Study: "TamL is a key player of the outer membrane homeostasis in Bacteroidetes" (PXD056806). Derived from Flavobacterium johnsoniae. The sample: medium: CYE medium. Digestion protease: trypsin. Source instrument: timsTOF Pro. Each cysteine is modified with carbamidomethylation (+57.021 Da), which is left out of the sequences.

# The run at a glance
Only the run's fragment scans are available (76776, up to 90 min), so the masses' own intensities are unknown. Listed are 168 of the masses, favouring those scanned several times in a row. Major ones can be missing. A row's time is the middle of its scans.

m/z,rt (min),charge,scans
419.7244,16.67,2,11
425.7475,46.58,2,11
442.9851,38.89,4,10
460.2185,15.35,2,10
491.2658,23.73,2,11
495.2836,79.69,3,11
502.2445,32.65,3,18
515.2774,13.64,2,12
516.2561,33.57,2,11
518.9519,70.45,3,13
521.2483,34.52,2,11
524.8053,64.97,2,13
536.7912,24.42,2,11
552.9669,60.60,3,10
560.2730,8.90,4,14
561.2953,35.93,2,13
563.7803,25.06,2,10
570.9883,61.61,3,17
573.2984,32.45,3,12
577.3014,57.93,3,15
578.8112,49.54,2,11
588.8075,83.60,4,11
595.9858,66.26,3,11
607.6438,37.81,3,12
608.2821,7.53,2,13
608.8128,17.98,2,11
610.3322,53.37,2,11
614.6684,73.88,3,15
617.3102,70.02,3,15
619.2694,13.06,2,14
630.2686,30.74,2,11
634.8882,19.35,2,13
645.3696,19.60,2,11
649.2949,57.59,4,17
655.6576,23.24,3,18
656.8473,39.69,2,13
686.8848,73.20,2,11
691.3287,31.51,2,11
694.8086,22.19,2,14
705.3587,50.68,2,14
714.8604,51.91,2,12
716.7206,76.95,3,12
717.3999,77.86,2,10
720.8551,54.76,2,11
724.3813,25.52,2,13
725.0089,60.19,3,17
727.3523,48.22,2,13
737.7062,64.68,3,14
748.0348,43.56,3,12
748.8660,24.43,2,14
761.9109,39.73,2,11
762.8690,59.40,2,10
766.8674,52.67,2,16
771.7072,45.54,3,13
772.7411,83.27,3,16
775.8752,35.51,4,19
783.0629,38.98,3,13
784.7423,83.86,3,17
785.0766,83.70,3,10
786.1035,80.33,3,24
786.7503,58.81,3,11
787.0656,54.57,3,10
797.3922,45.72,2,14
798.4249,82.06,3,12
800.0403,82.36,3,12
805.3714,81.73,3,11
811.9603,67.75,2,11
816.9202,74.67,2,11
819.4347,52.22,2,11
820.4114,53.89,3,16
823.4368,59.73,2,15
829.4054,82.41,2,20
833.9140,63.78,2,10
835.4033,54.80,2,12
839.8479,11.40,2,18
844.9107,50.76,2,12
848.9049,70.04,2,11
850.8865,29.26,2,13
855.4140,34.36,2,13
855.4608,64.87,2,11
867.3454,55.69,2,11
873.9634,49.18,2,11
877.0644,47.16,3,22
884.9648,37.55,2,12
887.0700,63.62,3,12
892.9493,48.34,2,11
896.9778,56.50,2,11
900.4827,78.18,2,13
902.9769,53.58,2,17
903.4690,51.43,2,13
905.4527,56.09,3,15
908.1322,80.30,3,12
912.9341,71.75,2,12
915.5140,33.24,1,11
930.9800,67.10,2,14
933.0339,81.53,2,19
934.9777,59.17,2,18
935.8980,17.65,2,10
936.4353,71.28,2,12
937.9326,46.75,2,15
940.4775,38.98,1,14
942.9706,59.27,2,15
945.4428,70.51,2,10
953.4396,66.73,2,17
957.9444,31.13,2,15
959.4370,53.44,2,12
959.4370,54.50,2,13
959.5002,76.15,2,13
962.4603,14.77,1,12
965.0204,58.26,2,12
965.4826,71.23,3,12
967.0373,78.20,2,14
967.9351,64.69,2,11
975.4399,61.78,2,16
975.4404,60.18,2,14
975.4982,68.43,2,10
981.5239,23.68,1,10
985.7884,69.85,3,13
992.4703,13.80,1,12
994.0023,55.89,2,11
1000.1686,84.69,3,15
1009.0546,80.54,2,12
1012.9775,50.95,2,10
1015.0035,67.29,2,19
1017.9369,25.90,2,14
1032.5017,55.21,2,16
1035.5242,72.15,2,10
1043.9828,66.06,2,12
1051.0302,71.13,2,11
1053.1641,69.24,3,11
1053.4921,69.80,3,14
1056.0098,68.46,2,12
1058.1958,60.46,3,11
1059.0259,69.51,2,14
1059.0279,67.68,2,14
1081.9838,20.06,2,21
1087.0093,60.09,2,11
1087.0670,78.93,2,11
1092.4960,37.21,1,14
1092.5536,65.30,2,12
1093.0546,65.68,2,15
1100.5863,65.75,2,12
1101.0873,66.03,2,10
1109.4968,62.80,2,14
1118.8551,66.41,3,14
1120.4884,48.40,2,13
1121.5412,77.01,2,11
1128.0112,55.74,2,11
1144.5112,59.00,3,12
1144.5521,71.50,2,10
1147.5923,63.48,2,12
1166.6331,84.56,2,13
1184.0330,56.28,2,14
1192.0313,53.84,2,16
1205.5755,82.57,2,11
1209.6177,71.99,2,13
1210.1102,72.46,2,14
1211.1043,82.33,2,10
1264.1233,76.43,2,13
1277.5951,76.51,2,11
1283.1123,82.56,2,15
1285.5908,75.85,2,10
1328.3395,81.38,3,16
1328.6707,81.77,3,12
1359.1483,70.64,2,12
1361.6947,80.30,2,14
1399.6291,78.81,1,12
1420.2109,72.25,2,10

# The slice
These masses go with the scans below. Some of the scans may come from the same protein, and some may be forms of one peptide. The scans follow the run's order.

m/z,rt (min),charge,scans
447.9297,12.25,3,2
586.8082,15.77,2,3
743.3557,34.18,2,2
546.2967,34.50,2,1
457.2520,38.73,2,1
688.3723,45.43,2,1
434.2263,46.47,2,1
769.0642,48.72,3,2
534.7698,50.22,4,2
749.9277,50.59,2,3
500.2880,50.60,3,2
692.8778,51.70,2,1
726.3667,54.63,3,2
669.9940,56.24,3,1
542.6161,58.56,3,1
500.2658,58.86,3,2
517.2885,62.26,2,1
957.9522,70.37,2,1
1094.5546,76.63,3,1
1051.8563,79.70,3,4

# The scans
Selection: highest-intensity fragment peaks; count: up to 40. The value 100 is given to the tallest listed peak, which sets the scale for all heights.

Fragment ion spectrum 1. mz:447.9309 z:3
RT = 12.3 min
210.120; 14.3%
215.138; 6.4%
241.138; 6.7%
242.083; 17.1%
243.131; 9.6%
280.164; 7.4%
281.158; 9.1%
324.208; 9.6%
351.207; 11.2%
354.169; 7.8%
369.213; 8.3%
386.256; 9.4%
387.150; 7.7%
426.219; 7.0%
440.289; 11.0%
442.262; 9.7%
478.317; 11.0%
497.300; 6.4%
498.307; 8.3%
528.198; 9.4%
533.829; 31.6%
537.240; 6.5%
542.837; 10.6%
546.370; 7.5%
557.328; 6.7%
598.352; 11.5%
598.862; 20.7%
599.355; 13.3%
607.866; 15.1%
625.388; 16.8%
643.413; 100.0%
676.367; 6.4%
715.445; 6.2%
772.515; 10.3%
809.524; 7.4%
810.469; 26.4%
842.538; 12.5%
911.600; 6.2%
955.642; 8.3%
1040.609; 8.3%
Match: GAEELAKPATVKK
Confidence: secure
From: TPR repeat-containing protein (Fjoh_0488, A5FMN9)
Fragment matches: 643.41: y6, 386.26: y7(2+), 842.54: y8, 478.32: y9(2+), 542.84: y10(2+), 387.15: b4, 533.83: y10-H2O(2+), 598.35: y11-H2O(2+), 215.14: int. EL-CO, 243.13: int. EL, 369.21: int. PATV, 442.26: int. ELAK

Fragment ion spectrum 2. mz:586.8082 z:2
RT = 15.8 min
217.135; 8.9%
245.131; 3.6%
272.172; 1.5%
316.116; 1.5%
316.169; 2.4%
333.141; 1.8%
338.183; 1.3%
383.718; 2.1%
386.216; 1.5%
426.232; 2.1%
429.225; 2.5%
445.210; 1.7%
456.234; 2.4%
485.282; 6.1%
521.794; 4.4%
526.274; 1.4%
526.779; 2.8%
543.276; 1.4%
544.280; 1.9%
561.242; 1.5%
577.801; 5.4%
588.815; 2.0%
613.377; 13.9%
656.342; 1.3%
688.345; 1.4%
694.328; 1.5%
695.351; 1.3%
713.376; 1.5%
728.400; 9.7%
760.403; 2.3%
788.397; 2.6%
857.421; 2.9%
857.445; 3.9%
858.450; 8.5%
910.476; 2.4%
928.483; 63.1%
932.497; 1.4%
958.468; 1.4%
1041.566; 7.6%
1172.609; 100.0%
Match: MIAEDKVNPR
Confidence: secure
From: TPR repeat-containing protein (Fjoh_0488, A5FMN9)
Fragment matches: 272.17: y2, 386.22: y3, 485.28: y4, 613.38: y5, 728.40: y6, 857.45: y7, 429.23: y7(2+), 928.48: y8, 1041.57: y9, 245.13: b2, 316.17: b3, 445.21: b4, 910.48: y8-H2O, 456.23: y8-NH3(2+), 217.14: a2, 577.80: prec-H2O(2+), 1172.61: prec, 316.12: int. AED

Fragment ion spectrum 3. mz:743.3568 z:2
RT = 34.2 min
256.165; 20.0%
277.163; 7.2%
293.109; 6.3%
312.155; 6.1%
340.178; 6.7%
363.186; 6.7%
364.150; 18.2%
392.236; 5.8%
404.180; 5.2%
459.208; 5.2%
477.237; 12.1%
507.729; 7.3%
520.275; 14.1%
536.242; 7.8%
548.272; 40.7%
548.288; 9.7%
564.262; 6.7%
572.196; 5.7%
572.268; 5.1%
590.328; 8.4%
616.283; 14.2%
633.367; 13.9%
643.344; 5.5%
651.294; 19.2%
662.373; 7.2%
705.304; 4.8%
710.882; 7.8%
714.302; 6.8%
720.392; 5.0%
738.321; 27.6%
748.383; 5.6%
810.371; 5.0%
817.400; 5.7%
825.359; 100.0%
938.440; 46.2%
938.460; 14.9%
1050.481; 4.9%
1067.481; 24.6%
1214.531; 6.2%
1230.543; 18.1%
Match: AAIYELSSSNSESK
Confidence: secure
From: TPR repeat-containing protein (Fjoh_0488, A5FMN9)
Fragment matches: 363.19: y3, 564.26: y5, 651.29: y6, 738.32: y7, 825.36: y8, 938.44: y9, 1067.48: y10, 1230.54: y11, 256.17: b3, 548.27: b5, 748.38: b7, 404.18: y8-H2O(2+), 643.34: b6-H2O, 817.40: b8-H2O, 520.28: a5, 720.39: a7

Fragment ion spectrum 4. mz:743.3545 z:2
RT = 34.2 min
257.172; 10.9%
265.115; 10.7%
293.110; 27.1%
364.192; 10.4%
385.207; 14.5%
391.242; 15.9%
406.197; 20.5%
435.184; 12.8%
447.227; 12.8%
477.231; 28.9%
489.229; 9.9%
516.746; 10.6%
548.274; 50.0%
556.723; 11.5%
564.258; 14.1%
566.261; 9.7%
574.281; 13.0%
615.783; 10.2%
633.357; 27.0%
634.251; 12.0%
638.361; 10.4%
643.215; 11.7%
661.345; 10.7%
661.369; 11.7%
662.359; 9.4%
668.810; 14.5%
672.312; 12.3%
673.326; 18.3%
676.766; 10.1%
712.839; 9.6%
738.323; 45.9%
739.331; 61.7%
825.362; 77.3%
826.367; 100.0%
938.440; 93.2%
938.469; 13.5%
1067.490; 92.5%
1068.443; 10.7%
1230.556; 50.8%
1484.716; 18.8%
Same precursor as scan 3 and at about the same time. The peaks in common include scan 3's b5, y5, y7, y8, y9, y10 and y11.
Match: AAIYELSSSNSESK
Confidence: secure
From: TPR repeat-containing protein (Fjoh_0488, A5FMN9)
Fragment matches: 564.26: y5, 738.32: y7, 825.36: y8, 938.44: y9, 1067.49: y10, 1230.56: y11, 615.78: y11(2+), 672.31: y12(2+), 548.27: b5, 661.35: b6, 633.36: a6, 406.20: int. IYE, 477.23: int. AIYE

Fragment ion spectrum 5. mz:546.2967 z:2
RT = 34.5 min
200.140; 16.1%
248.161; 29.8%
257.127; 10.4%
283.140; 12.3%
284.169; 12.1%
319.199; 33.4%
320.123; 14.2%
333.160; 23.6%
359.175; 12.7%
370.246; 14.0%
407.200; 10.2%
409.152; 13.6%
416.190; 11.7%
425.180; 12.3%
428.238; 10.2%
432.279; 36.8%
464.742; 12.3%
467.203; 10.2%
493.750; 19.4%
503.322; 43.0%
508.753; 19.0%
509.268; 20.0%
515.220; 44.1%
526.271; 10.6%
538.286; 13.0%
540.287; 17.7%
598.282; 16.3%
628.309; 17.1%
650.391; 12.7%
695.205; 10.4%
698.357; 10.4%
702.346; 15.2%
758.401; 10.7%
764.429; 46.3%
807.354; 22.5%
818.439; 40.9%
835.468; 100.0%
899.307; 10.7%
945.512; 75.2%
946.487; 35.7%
Match: GAQANFALATK
Confidence: secure
From: TPR repeat-containing protein (Fjoh_0488, A5FMN9)
Fragment matches: 248.16: y2, 319.20: y3, 432.28: y4, 503.32: y5, 650.39: y6, 764.43: y7, 835.47: y8, 257.13: b3, 818.44: y8-NH3, 945.51: y9-H2O, 946.49: y9-NH3, 509.27: y10-NH3(2+), 425.18: b5-NH3

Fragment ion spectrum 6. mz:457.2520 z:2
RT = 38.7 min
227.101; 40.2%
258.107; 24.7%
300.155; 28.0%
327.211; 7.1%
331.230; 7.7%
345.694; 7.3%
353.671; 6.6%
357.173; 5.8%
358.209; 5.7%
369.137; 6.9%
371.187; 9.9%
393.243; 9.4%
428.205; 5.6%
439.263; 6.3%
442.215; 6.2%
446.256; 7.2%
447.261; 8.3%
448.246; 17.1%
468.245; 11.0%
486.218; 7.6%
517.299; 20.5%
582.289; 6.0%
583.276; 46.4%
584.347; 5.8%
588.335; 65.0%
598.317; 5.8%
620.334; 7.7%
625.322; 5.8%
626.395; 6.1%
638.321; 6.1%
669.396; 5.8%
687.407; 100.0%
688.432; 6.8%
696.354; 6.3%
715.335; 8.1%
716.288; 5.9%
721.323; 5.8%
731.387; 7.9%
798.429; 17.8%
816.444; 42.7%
Match: PEVAADLAK
Confidence: secure
From: TPR repeat-containing protein (Fjoh_0488, A5FMN9)
Fragment matches: 331.23: y3, 446.26: y4, 517.30: y5, 588.34: y6, 687.41: y7, 816.44: y8, 227.10: b2, 468.25: b5, 583.28: b6, 696.35: b7, 669.40: y7-H2O, 798.43: y8-H2O, 448.25: prec-H2O(2+), 258.11: int. AAD, 300.16: int. EVA

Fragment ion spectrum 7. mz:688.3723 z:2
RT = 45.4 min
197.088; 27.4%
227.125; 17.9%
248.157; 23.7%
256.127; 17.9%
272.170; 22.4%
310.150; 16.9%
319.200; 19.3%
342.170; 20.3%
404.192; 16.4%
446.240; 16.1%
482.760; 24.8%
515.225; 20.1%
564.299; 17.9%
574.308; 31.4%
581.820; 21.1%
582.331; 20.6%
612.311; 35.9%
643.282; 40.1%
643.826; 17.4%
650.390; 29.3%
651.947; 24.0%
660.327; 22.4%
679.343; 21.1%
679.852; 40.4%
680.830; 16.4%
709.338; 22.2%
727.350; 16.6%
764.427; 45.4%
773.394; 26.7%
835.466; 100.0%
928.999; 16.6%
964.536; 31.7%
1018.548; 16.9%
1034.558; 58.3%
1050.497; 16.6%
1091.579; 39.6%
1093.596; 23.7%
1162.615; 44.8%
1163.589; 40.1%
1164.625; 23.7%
Against scan 5, the neutral mass is about 284.15 Da heavier. The peaks in common include scan 5's y2, y3, y6, y7 and y8.
Match: NVAGAQANFALATK
Confidence: secure
From: TPR repeat-containing protein (Fjoh_0488, A5FMN9)
Fragment matches: 248.16: y2, 319.20: y3, 650.39: y6, 764.43: y7, 835.47: y8, 1034.56: y10, 1091.58: y11, 1162.62: y12, 581.82: y12(2+), 612.31: b7, 709.34: b8-NH3, 679.85: prec-NH3(2+), 404.19: int. ANFA, 446.24: int. NFAL

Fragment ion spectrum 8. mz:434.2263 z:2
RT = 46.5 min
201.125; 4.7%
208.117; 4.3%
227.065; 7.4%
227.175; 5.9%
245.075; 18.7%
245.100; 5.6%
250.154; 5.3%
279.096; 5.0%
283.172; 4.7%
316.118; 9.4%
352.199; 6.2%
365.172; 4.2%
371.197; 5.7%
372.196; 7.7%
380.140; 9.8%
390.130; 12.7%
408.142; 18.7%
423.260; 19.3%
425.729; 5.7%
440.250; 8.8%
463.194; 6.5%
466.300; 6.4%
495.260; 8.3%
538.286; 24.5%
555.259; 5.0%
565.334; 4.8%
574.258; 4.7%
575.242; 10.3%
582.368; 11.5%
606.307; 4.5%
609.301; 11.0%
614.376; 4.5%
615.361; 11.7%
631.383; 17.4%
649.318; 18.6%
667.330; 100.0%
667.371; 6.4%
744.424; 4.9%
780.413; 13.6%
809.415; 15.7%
Match: SLEDYIK
Confidence: secure
From: TPR repeat-containing protein (Fjoh_0488, A5FMN9)
Fragment matches: 423.26: y3, 538.29: y4, 667.33: y5, 780.41: y6, 201.13: b2, 649.32: y5-H2O, 390.13: int. EDY-H2O, 408.14: int. EDY

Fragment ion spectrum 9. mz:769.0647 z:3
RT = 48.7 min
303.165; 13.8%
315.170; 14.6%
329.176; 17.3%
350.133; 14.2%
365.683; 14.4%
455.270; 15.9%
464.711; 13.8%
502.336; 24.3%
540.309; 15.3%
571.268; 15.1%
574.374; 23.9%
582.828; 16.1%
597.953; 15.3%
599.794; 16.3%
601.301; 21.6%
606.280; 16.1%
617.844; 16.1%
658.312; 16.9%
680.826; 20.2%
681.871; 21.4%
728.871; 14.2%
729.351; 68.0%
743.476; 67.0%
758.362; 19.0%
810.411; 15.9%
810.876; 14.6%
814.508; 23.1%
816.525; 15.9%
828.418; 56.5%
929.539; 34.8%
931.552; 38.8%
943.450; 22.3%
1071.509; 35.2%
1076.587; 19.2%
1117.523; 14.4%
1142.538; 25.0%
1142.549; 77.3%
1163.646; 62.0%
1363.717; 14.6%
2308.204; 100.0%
Match: KGTNAEGAVDQASFDAGIANIKK
Confidence: secure
From: TPR repeat-containing protein (Fjoh_0488, A5FMN9)
Fragment matches: 502.34: y4, 743.48: y7, 814.51: y8, 929.54: y9, 1163.65: y11, 617.84: y12(2+), 681.87: y13(2+), 601.30: b6, 658.31: b7, 729.35: b8, 828.42: b9, 943.45: b10, 1071.51: b11, 1142.55: b12, 810.41: b9-H2O, 606.28: b13-H2O(2+), 350.13: int. SFD

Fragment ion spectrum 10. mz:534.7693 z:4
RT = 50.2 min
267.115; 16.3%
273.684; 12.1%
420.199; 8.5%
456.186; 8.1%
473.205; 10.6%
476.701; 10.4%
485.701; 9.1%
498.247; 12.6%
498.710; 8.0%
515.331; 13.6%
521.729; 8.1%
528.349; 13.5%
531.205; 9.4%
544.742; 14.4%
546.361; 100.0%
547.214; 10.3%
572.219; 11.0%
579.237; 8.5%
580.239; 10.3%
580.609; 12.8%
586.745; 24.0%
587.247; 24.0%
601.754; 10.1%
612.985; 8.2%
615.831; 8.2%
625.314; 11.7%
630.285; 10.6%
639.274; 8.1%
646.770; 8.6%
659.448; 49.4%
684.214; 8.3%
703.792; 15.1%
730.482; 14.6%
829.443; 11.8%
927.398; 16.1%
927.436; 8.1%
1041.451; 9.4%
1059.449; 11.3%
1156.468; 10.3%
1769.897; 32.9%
Match: AYMNSVHPDYNNAIASLKK
Confidence: uncertain
From: TPR repeat-containing protein (Fjoh_0488, A5FMN9), if the peptide is right
Fragment matches: 546.36: y5, 273.68: y5(2+), 659.45: y6, 730.48: y7, 646.77: b11(2+), 703.79: b12(2+), 528.35: y5-H2O

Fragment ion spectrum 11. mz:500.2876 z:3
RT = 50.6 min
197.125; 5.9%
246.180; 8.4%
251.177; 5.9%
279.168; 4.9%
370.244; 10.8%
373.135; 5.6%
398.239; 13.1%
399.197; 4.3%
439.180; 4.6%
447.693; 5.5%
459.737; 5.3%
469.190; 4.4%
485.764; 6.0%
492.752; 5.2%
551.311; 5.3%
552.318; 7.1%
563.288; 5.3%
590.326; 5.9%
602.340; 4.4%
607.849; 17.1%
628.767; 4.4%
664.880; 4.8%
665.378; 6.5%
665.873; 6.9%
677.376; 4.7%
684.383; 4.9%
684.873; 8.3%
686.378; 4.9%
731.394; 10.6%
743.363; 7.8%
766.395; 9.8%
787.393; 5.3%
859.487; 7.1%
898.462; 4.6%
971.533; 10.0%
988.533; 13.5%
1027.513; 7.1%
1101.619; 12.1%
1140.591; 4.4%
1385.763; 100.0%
Match: IGNLLEKEDQIVK
Confidence: secure
From: TPR repeat-containing protein (Fjoh_0488, A5FMN9)
Fragment matches: 246.18: y2, 731.39: y6, 859.49: y7, 988.53: y8, 1101.62: y9, 551.31: y9(2+), 607.85: y10(2+), 664.88: y11(2+), 1385.76: y12, 398.24: b4, 1140.59: b10, 485.76: y8-H2O(2+), 684.38: y12-H2O(2+), 684.87: y12-NH3(2+), 370.24: a4, 373.14: int. EDQ, 665.38: y11(2+) M+1

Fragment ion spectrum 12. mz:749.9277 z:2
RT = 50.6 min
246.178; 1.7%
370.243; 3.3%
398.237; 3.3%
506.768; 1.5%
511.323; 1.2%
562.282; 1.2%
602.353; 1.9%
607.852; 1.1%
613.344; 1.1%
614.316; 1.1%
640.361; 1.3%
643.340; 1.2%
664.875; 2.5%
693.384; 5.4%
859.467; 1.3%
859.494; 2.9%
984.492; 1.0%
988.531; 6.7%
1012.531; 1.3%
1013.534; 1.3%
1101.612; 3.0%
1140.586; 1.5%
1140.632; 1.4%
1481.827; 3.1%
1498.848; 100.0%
The same neutral mass as scan 11, at another charge and at about the same time. Shared peaks include scan 11's b4, b10, y2, y7, y8, y9, y10(2+) and y11(2+).
Match: IGNLLEKEDQIVK
Confidence: secure
From: TPR repeat-containing protein (Fjoh_0488, A5FMN9)
Fragment matches: 246.18: y2, 602.35: y5, 859.49: y7, 988.53: y8, 1101.61: y9, 607.85: y10(2+), 664.88: y11(2+), 693.38: y12(2+), 398.24: b4, 511.32: b5, 640.36: b6, 1012.53: b9, 506.77: b9(2+), 1140.59: b10, 562.28: b10-NH3(2+), 370.24: a4, 1498.85: prec, 1013.53: b9 M+1

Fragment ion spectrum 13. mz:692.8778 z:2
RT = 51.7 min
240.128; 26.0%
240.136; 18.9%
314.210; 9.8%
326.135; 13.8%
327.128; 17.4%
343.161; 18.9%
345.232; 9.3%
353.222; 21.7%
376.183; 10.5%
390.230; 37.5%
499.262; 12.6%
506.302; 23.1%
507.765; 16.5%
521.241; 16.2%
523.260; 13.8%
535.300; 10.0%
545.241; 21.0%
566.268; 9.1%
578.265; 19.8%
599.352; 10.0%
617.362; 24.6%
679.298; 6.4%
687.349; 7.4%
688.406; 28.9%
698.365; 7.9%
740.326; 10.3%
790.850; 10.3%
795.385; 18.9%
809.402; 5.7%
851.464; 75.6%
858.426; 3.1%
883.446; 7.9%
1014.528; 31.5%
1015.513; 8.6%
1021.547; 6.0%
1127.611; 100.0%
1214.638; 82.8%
Match: GISLYYANLDKK
Confidence: secure
From: TPR repeat-containing protein (Fjoh_0488, A5FMN9)
Fragment matches: 390.23: y3, 617.36: y5, 688.41: y6, 851.46: y7, 1014.53: y8, 507.77: y8(2+), 1127.61: y9, 1214.64: y10, 599.35: y5-H2O, 499.26: y8-NH3(2+), 240.14: b3-H2O, 353.22: b4-H2O, 314.21: int. ISL, 343.16: int. NLD

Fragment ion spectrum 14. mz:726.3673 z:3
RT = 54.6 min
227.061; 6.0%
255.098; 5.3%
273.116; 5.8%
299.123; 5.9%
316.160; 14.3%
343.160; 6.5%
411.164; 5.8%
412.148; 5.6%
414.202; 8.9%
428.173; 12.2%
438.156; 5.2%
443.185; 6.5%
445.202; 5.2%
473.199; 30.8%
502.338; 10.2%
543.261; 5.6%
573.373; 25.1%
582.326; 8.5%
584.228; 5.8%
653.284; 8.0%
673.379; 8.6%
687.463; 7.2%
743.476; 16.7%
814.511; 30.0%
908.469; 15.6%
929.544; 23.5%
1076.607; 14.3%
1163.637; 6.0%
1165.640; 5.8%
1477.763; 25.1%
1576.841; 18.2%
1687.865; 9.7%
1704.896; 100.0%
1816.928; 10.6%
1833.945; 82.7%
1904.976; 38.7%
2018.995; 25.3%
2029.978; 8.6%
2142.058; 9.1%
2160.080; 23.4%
Relative to scan 9, the neutral mass is about 128.09 Da lighter. Shared peaks include that scan's y4, y7, y8, y9 and y11. Shifted by that mass: scan 9's b6 to 473.20 (b5 here).
Match: GTNAEGAVDQASFDAGIANIKK
Confidence: secure
From: TPR repeat-containing protein (Fjoh_0488, A5FMN9)
Fragment matches: 502.34: y4, 573.37: y5, 743.48: y7, 814.51: y8, 929.54: y9, 1076.61: y10, 1163.64: y11, 582.33: y11(2+), 1477.76: y14, 1576.84: y15, 1704.90: y17, 1833.95: y18, 1904.98: y19, 2019.00: y20, 273.12: b3, 473.20: b5, 1687.87: y17-NH3, 1816.93: y18-NH3, 908.47: y18-H2O(2+), 584.23: b7-NH3, 445.20: a5, 343.16: int. VDQ, 414.20: int. AVDQ

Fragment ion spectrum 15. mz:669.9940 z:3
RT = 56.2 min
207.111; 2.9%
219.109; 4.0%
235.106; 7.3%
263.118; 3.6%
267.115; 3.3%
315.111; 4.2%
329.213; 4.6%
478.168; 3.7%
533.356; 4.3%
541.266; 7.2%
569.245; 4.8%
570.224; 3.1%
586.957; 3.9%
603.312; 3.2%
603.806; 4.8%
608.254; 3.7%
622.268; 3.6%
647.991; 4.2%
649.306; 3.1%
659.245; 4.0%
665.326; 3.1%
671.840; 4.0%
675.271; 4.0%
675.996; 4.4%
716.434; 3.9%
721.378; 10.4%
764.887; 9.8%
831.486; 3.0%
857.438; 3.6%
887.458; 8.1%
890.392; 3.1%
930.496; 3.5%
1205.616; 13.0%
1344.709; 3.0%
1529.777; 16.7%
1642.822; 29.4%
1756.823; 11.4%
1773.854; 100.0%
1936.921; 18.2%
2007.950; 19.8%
Match: AYMNSVHPDYNNAIASLK
Confidence: probable
From: TPR repeat-containing protein (Fjoh_0488, A5FMN9)
Fragment matches: 716.43: y7, 1205.62: y11, 603.31: y11(2+), 671.84: y12(2+), 721.38: y13(2+), 764.89: y14(2+), 1642.82: y15, 1773.85: y16, 1936.92: y17, 235.11: b2, 329.21: y3-H2O, 1756.82: y16-NH3, 207.11: a2, 2007.95: prec, 675.27: int. PDYNNA

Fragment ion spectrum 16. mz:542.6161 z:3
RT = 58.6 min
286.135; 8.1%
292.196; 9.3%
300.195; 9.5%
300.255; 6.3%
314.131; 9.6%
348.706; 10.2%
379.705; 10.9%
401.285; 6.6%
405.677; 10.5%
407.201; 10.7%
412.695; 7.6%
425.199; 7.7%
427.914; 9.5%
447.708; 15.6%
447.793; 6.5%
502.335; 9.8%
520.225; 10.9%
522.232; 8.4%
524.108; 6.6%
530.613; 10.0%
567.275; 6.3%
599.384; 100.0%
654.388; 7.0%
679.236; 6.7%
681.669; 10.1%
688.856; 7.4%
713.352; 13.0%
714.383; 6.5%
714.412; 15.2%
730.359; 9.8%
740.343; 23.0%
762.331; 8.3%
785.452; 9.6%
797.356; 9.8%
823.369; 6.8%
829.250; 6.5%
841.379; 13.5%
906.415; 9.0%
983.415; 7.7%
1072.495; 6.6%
Match: SYRDAFTADPTLLR
Confidence: secure
From: TPR repeat-containing protein (Fjoh_0488, A5FMN9)
Fragment matches: 401.29: y3, 502.34: y4, 599.38: y5, 300.20: y5(2+), 714.41: y6, 785.45: y7, 407.20: b3, 522.23: b4, 740.34: b6, 841.38: b7, 348.71: y6-H2O(2+), 823.37: b7-H2O, 447.71: b8-H2O(2+), 314.13: int. DPT

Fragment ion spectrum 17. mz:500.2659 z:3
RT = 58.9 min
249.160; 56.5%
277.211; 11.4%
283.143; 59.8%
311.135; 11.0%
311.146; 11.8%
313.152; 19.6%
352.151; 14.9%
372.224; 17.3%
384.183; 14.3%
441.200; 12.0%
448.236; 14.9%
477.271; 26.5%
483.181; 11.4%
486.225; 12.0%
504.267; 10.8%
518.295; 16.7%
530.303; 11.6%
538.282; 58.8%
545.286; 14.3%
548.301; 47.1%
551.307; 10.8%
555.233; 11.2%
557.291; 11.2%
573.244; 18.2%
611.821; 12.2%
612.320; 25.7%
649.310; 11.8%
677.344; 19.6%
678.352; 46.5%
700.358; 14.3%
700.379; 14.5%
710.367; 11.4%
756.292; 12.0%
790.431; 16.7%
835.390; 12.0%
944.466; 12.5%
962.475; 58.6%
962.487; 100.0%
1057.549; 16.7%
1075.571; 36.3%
Match: IYFLN[+0.9840]GIEASDKK
Confidence: secure
From: TPR repeat-containing protein (Fjoh_0488, A5FMN9)
Fragment matches: 477.27: y4, 548.30: y5, 677.34: y6, 790.43: y7, 962.48: y9, 1075.57: y10, 538.28: y10(2+), 611.82: y11(2+), 372.22: y3-H2O, 530.30: y5-H2O, 944.47: y9-H2O, 1057.55: y10-H2O, 249.16: a2

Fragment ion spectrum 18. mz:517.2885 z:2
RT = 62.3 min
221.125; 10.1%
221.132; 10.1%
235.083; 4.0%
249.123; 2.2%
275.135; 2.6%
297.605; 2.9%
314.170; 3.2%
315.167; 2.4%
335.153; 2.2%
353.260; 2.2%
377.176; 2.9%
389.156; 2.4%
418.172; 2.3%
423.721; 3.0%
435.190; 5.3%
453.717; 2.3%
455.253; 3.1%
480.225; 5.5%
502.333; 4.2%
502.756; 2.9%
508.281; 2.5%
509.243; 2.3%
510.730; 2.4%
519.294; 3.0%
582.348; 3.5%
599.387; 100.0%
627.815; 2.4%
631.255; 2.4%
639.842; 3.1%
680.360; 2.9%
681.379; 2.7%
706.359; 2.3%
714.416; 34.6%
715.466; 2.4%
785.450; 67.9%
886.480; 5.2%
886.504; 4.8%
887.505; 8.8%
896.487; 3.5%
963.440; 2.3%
Compared with scan 16, this peptide measures about 592.26 Da lighter. Recurring here: scan 16's y4, y5, y6 and y7.
Match: FTADPTLLR
Confidence: secure
From: TPR repeat-containing protein (Fjoh_0488, A5FMN9)
Fragment matches: 502.33: y4, 599.39: y5, 714.42: y6, 785.45: y7, 886.50: y8, 249.12: b2, 435.19: b4, 221.13: a2, 508.28: prec-H2O(2+)

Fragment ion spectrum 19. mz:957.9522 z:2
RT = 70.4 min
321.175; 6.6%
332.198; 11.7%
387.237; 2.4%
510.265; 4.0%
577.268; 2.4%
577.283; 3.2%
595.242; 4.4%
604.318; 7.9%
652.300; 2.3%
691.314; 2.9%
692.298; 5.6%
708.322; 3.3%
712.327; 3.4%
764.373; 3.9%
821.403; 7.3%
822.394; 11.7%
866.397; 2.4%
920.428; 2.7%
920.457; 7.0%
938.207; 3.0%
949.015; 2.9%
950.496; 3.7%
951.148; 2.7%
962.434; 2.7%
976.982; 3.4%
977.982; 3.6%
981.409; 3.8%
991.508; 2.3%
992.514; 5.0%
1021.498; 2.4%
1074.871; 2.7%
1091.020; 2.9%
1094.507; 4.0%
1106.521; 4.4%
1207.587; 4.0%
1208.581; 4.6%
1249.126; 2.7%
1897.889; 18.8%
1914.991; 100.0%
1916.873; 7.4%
Match: AIFMNMTDGIGSNEISSK
Confidence: secure
From: Histidine biosynthesis bifunctional protein HisB (hisB, A5FFX9)
Fragment matches: 321.18: y3, 764.37: y7, 821.40: y8, 991.51: y10, 1106.52: y11, 1207.59: y12, 332.20: b3, 577.28: b5, 708.32: b6, 981.41: b9, 1094.51: b10, 1208.58: y12 M+1

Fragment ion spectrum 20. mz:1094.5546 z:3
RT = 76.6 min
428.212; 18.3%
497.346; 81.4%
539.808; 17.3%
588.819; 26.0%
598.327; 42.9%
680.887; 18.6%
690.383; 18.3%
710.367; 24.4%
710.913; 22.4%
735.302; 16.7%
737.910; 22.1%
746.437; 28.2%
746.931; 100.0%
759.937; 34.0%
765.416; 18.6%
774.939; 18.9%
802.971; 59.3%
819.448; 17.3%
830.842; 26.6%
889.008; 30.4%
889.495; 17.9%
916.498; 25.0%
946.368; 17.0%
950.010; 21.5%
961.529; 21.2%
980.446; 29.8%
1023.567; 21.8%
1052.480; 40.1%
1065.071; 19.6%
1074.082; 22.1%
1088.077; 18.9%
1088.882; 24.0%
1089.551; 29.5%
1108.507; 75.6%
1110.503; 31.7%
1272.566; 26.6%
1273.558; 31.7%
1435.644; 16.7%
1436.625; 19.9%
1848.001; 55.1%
Match: KALAIDPQNATALLAIGDAYYGANNQNEAYK
Confidence: probable
From: TPR repeat-containing protein (Fjoh_0488, A5FMN9)
Fragment matches: 980.45: y8, 1108.51: y10, 497.35: b5, 710.91: b14(2+), 746.44: b15(2+), 802.97: b16(2+), 889.01: b18(2+), 1848.00: b19, 830.84: y15-NH3(2+), 588.82: b12-H2O(2+), 737.91: b15-NH3(2+), 1088.88: prec-NH3(3+)

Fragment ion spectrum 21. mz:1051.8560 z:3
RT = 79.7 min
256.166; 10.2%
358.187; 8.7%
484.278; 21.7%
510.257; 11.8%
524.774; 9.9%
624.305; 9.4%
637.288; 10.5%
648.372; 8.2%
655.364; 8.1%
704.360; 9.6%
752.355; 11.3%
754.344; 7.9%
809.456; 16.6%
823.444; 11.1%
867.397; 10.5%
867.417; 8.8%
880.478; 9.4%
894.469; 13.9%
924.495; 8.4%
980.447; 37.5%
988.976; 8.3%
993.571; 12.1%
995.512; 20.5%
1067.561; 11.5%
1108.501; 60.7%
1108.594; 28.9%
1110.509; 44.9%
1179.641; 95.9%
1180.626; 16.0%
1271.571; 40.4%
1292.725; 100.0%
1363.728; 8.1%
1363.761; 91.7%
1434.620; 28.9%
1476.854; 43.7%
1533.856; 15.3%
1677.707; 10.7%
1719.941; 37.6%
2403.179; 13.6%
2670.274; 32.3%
Against scan 20, this peptide measures about 128.10 Da lighter. The peaks in common include scan 20's y8 and y10. Moved by the same mass: scan 20's b19 to 1719.94 (b18 here).
Match: ALAIDPQNATALLAIGDAYYGANNQNEAYK
Confidence: secure
From: TPR repeat-containing protein (Fjoh_0488, A5FMN9)
Fragment matches: 510.26: y4, 624.31: y5, 752.36: y6, 980.45: y8, 1108.50: y10, 1271.57: y11, 1434.62: y12, 1677.71: y15, 2670.27: y25, 256.17: b3, 484.28: b5, 823.44: b8, 894.47: b9, 995.51: b10, 1179.64: b12, 1292.73: b13, 1363.76: b14, 1476.85: b15, 1533.86: b16, 1719.94: b18

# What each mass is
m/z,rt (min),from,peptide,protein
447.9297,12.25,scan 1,GAEELAKPATVKK,TPR repeat-containing protein (A5FMN9)
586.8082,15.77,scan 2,MIAEDKVNPR,TPR repeat-containing protein (A5FMN9)
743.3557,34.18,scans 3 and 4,AAIYELSSSNSESK,TPR repeat-containing protein (A5FMN9)
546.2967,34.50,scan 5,GAQANFALATK,TPR repeat-containing protein (A5FMN9)
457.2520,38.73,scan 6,PEVAADLAK,TPR repeat-containing protein (A5FMN9)
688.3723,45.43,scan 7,NVAGAQANFALATK,TPR repeat-containing protein (A5FMN9)
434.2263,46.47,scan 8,SLEDYIK,TPR repeat-containing protein (A5FMN9)
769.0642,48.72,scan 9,KGTNAEGAVDQASFDAGIANIKK,TPR repeat-containing protein (A5FMN9)
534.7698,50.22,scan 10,AYMNSVHPDYNNAIASLKK (uncertain),"TPR repeat-containing protein (A5FMN9), if the peptide is right"
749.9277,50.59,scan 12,IGNLLEKEDQIVK,TPR repeat-containing protein (A5FMN9)
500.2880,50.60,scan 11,IGNLLEKEDQIVK,TPR repeat-containing protein (A5FMN9)
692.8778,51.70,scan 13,GISLYYANLDKK,TPR repeat-containing protein (A5FMN9)
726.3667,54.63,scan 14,GTNAEGAVDQASFDAGIANIKK,TPR repeat-containing protein (A5FMN9)
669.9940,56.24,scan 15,AYMNSVHPDYNNAIASLK,TPR repeat-containing protein (A5FMN9)
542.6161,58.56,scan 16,SYRDAFTADPTLLR,TPR repeat-containing protein (A5FMN9)
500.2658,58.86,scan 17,IYFLN[+0.9840]GIEASDKK,TPR repeat-containing protein (A5FMN9)
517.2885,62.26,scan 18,FTADPTLLR,TPR repeat-containing protein (A5FMN9)
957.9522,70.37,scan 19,AIFMNMTDGIGSNEISSK,hisB
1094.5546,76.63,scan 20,KALAIDPQNATALLAIGDAYYGANNQNEAYK,TPR repeat-containing protein (A5FMN9)
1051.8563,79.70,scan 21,ALAIDPQNATALLAIGDAYYGANNQNEAYK,TPR repeat-containing protein (A5FMN9)

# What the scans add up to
- Scans 1, 2, 3, 4, 5, 6, 7, 8, 9, 11, 12, 13, 14, 15, 16, 17, 18, 20 and 21: 17 peptides of TPR repeat-containing protein (Fjoh_0488, A5FMN9). These scans cover residues 74-86, 102-115, 131-193, 295-304, 325-331, 352-374, 403-416, 426-437, 441-449, 474-486 and 499-511 of its 556 residues. Scan 10 may belong here too.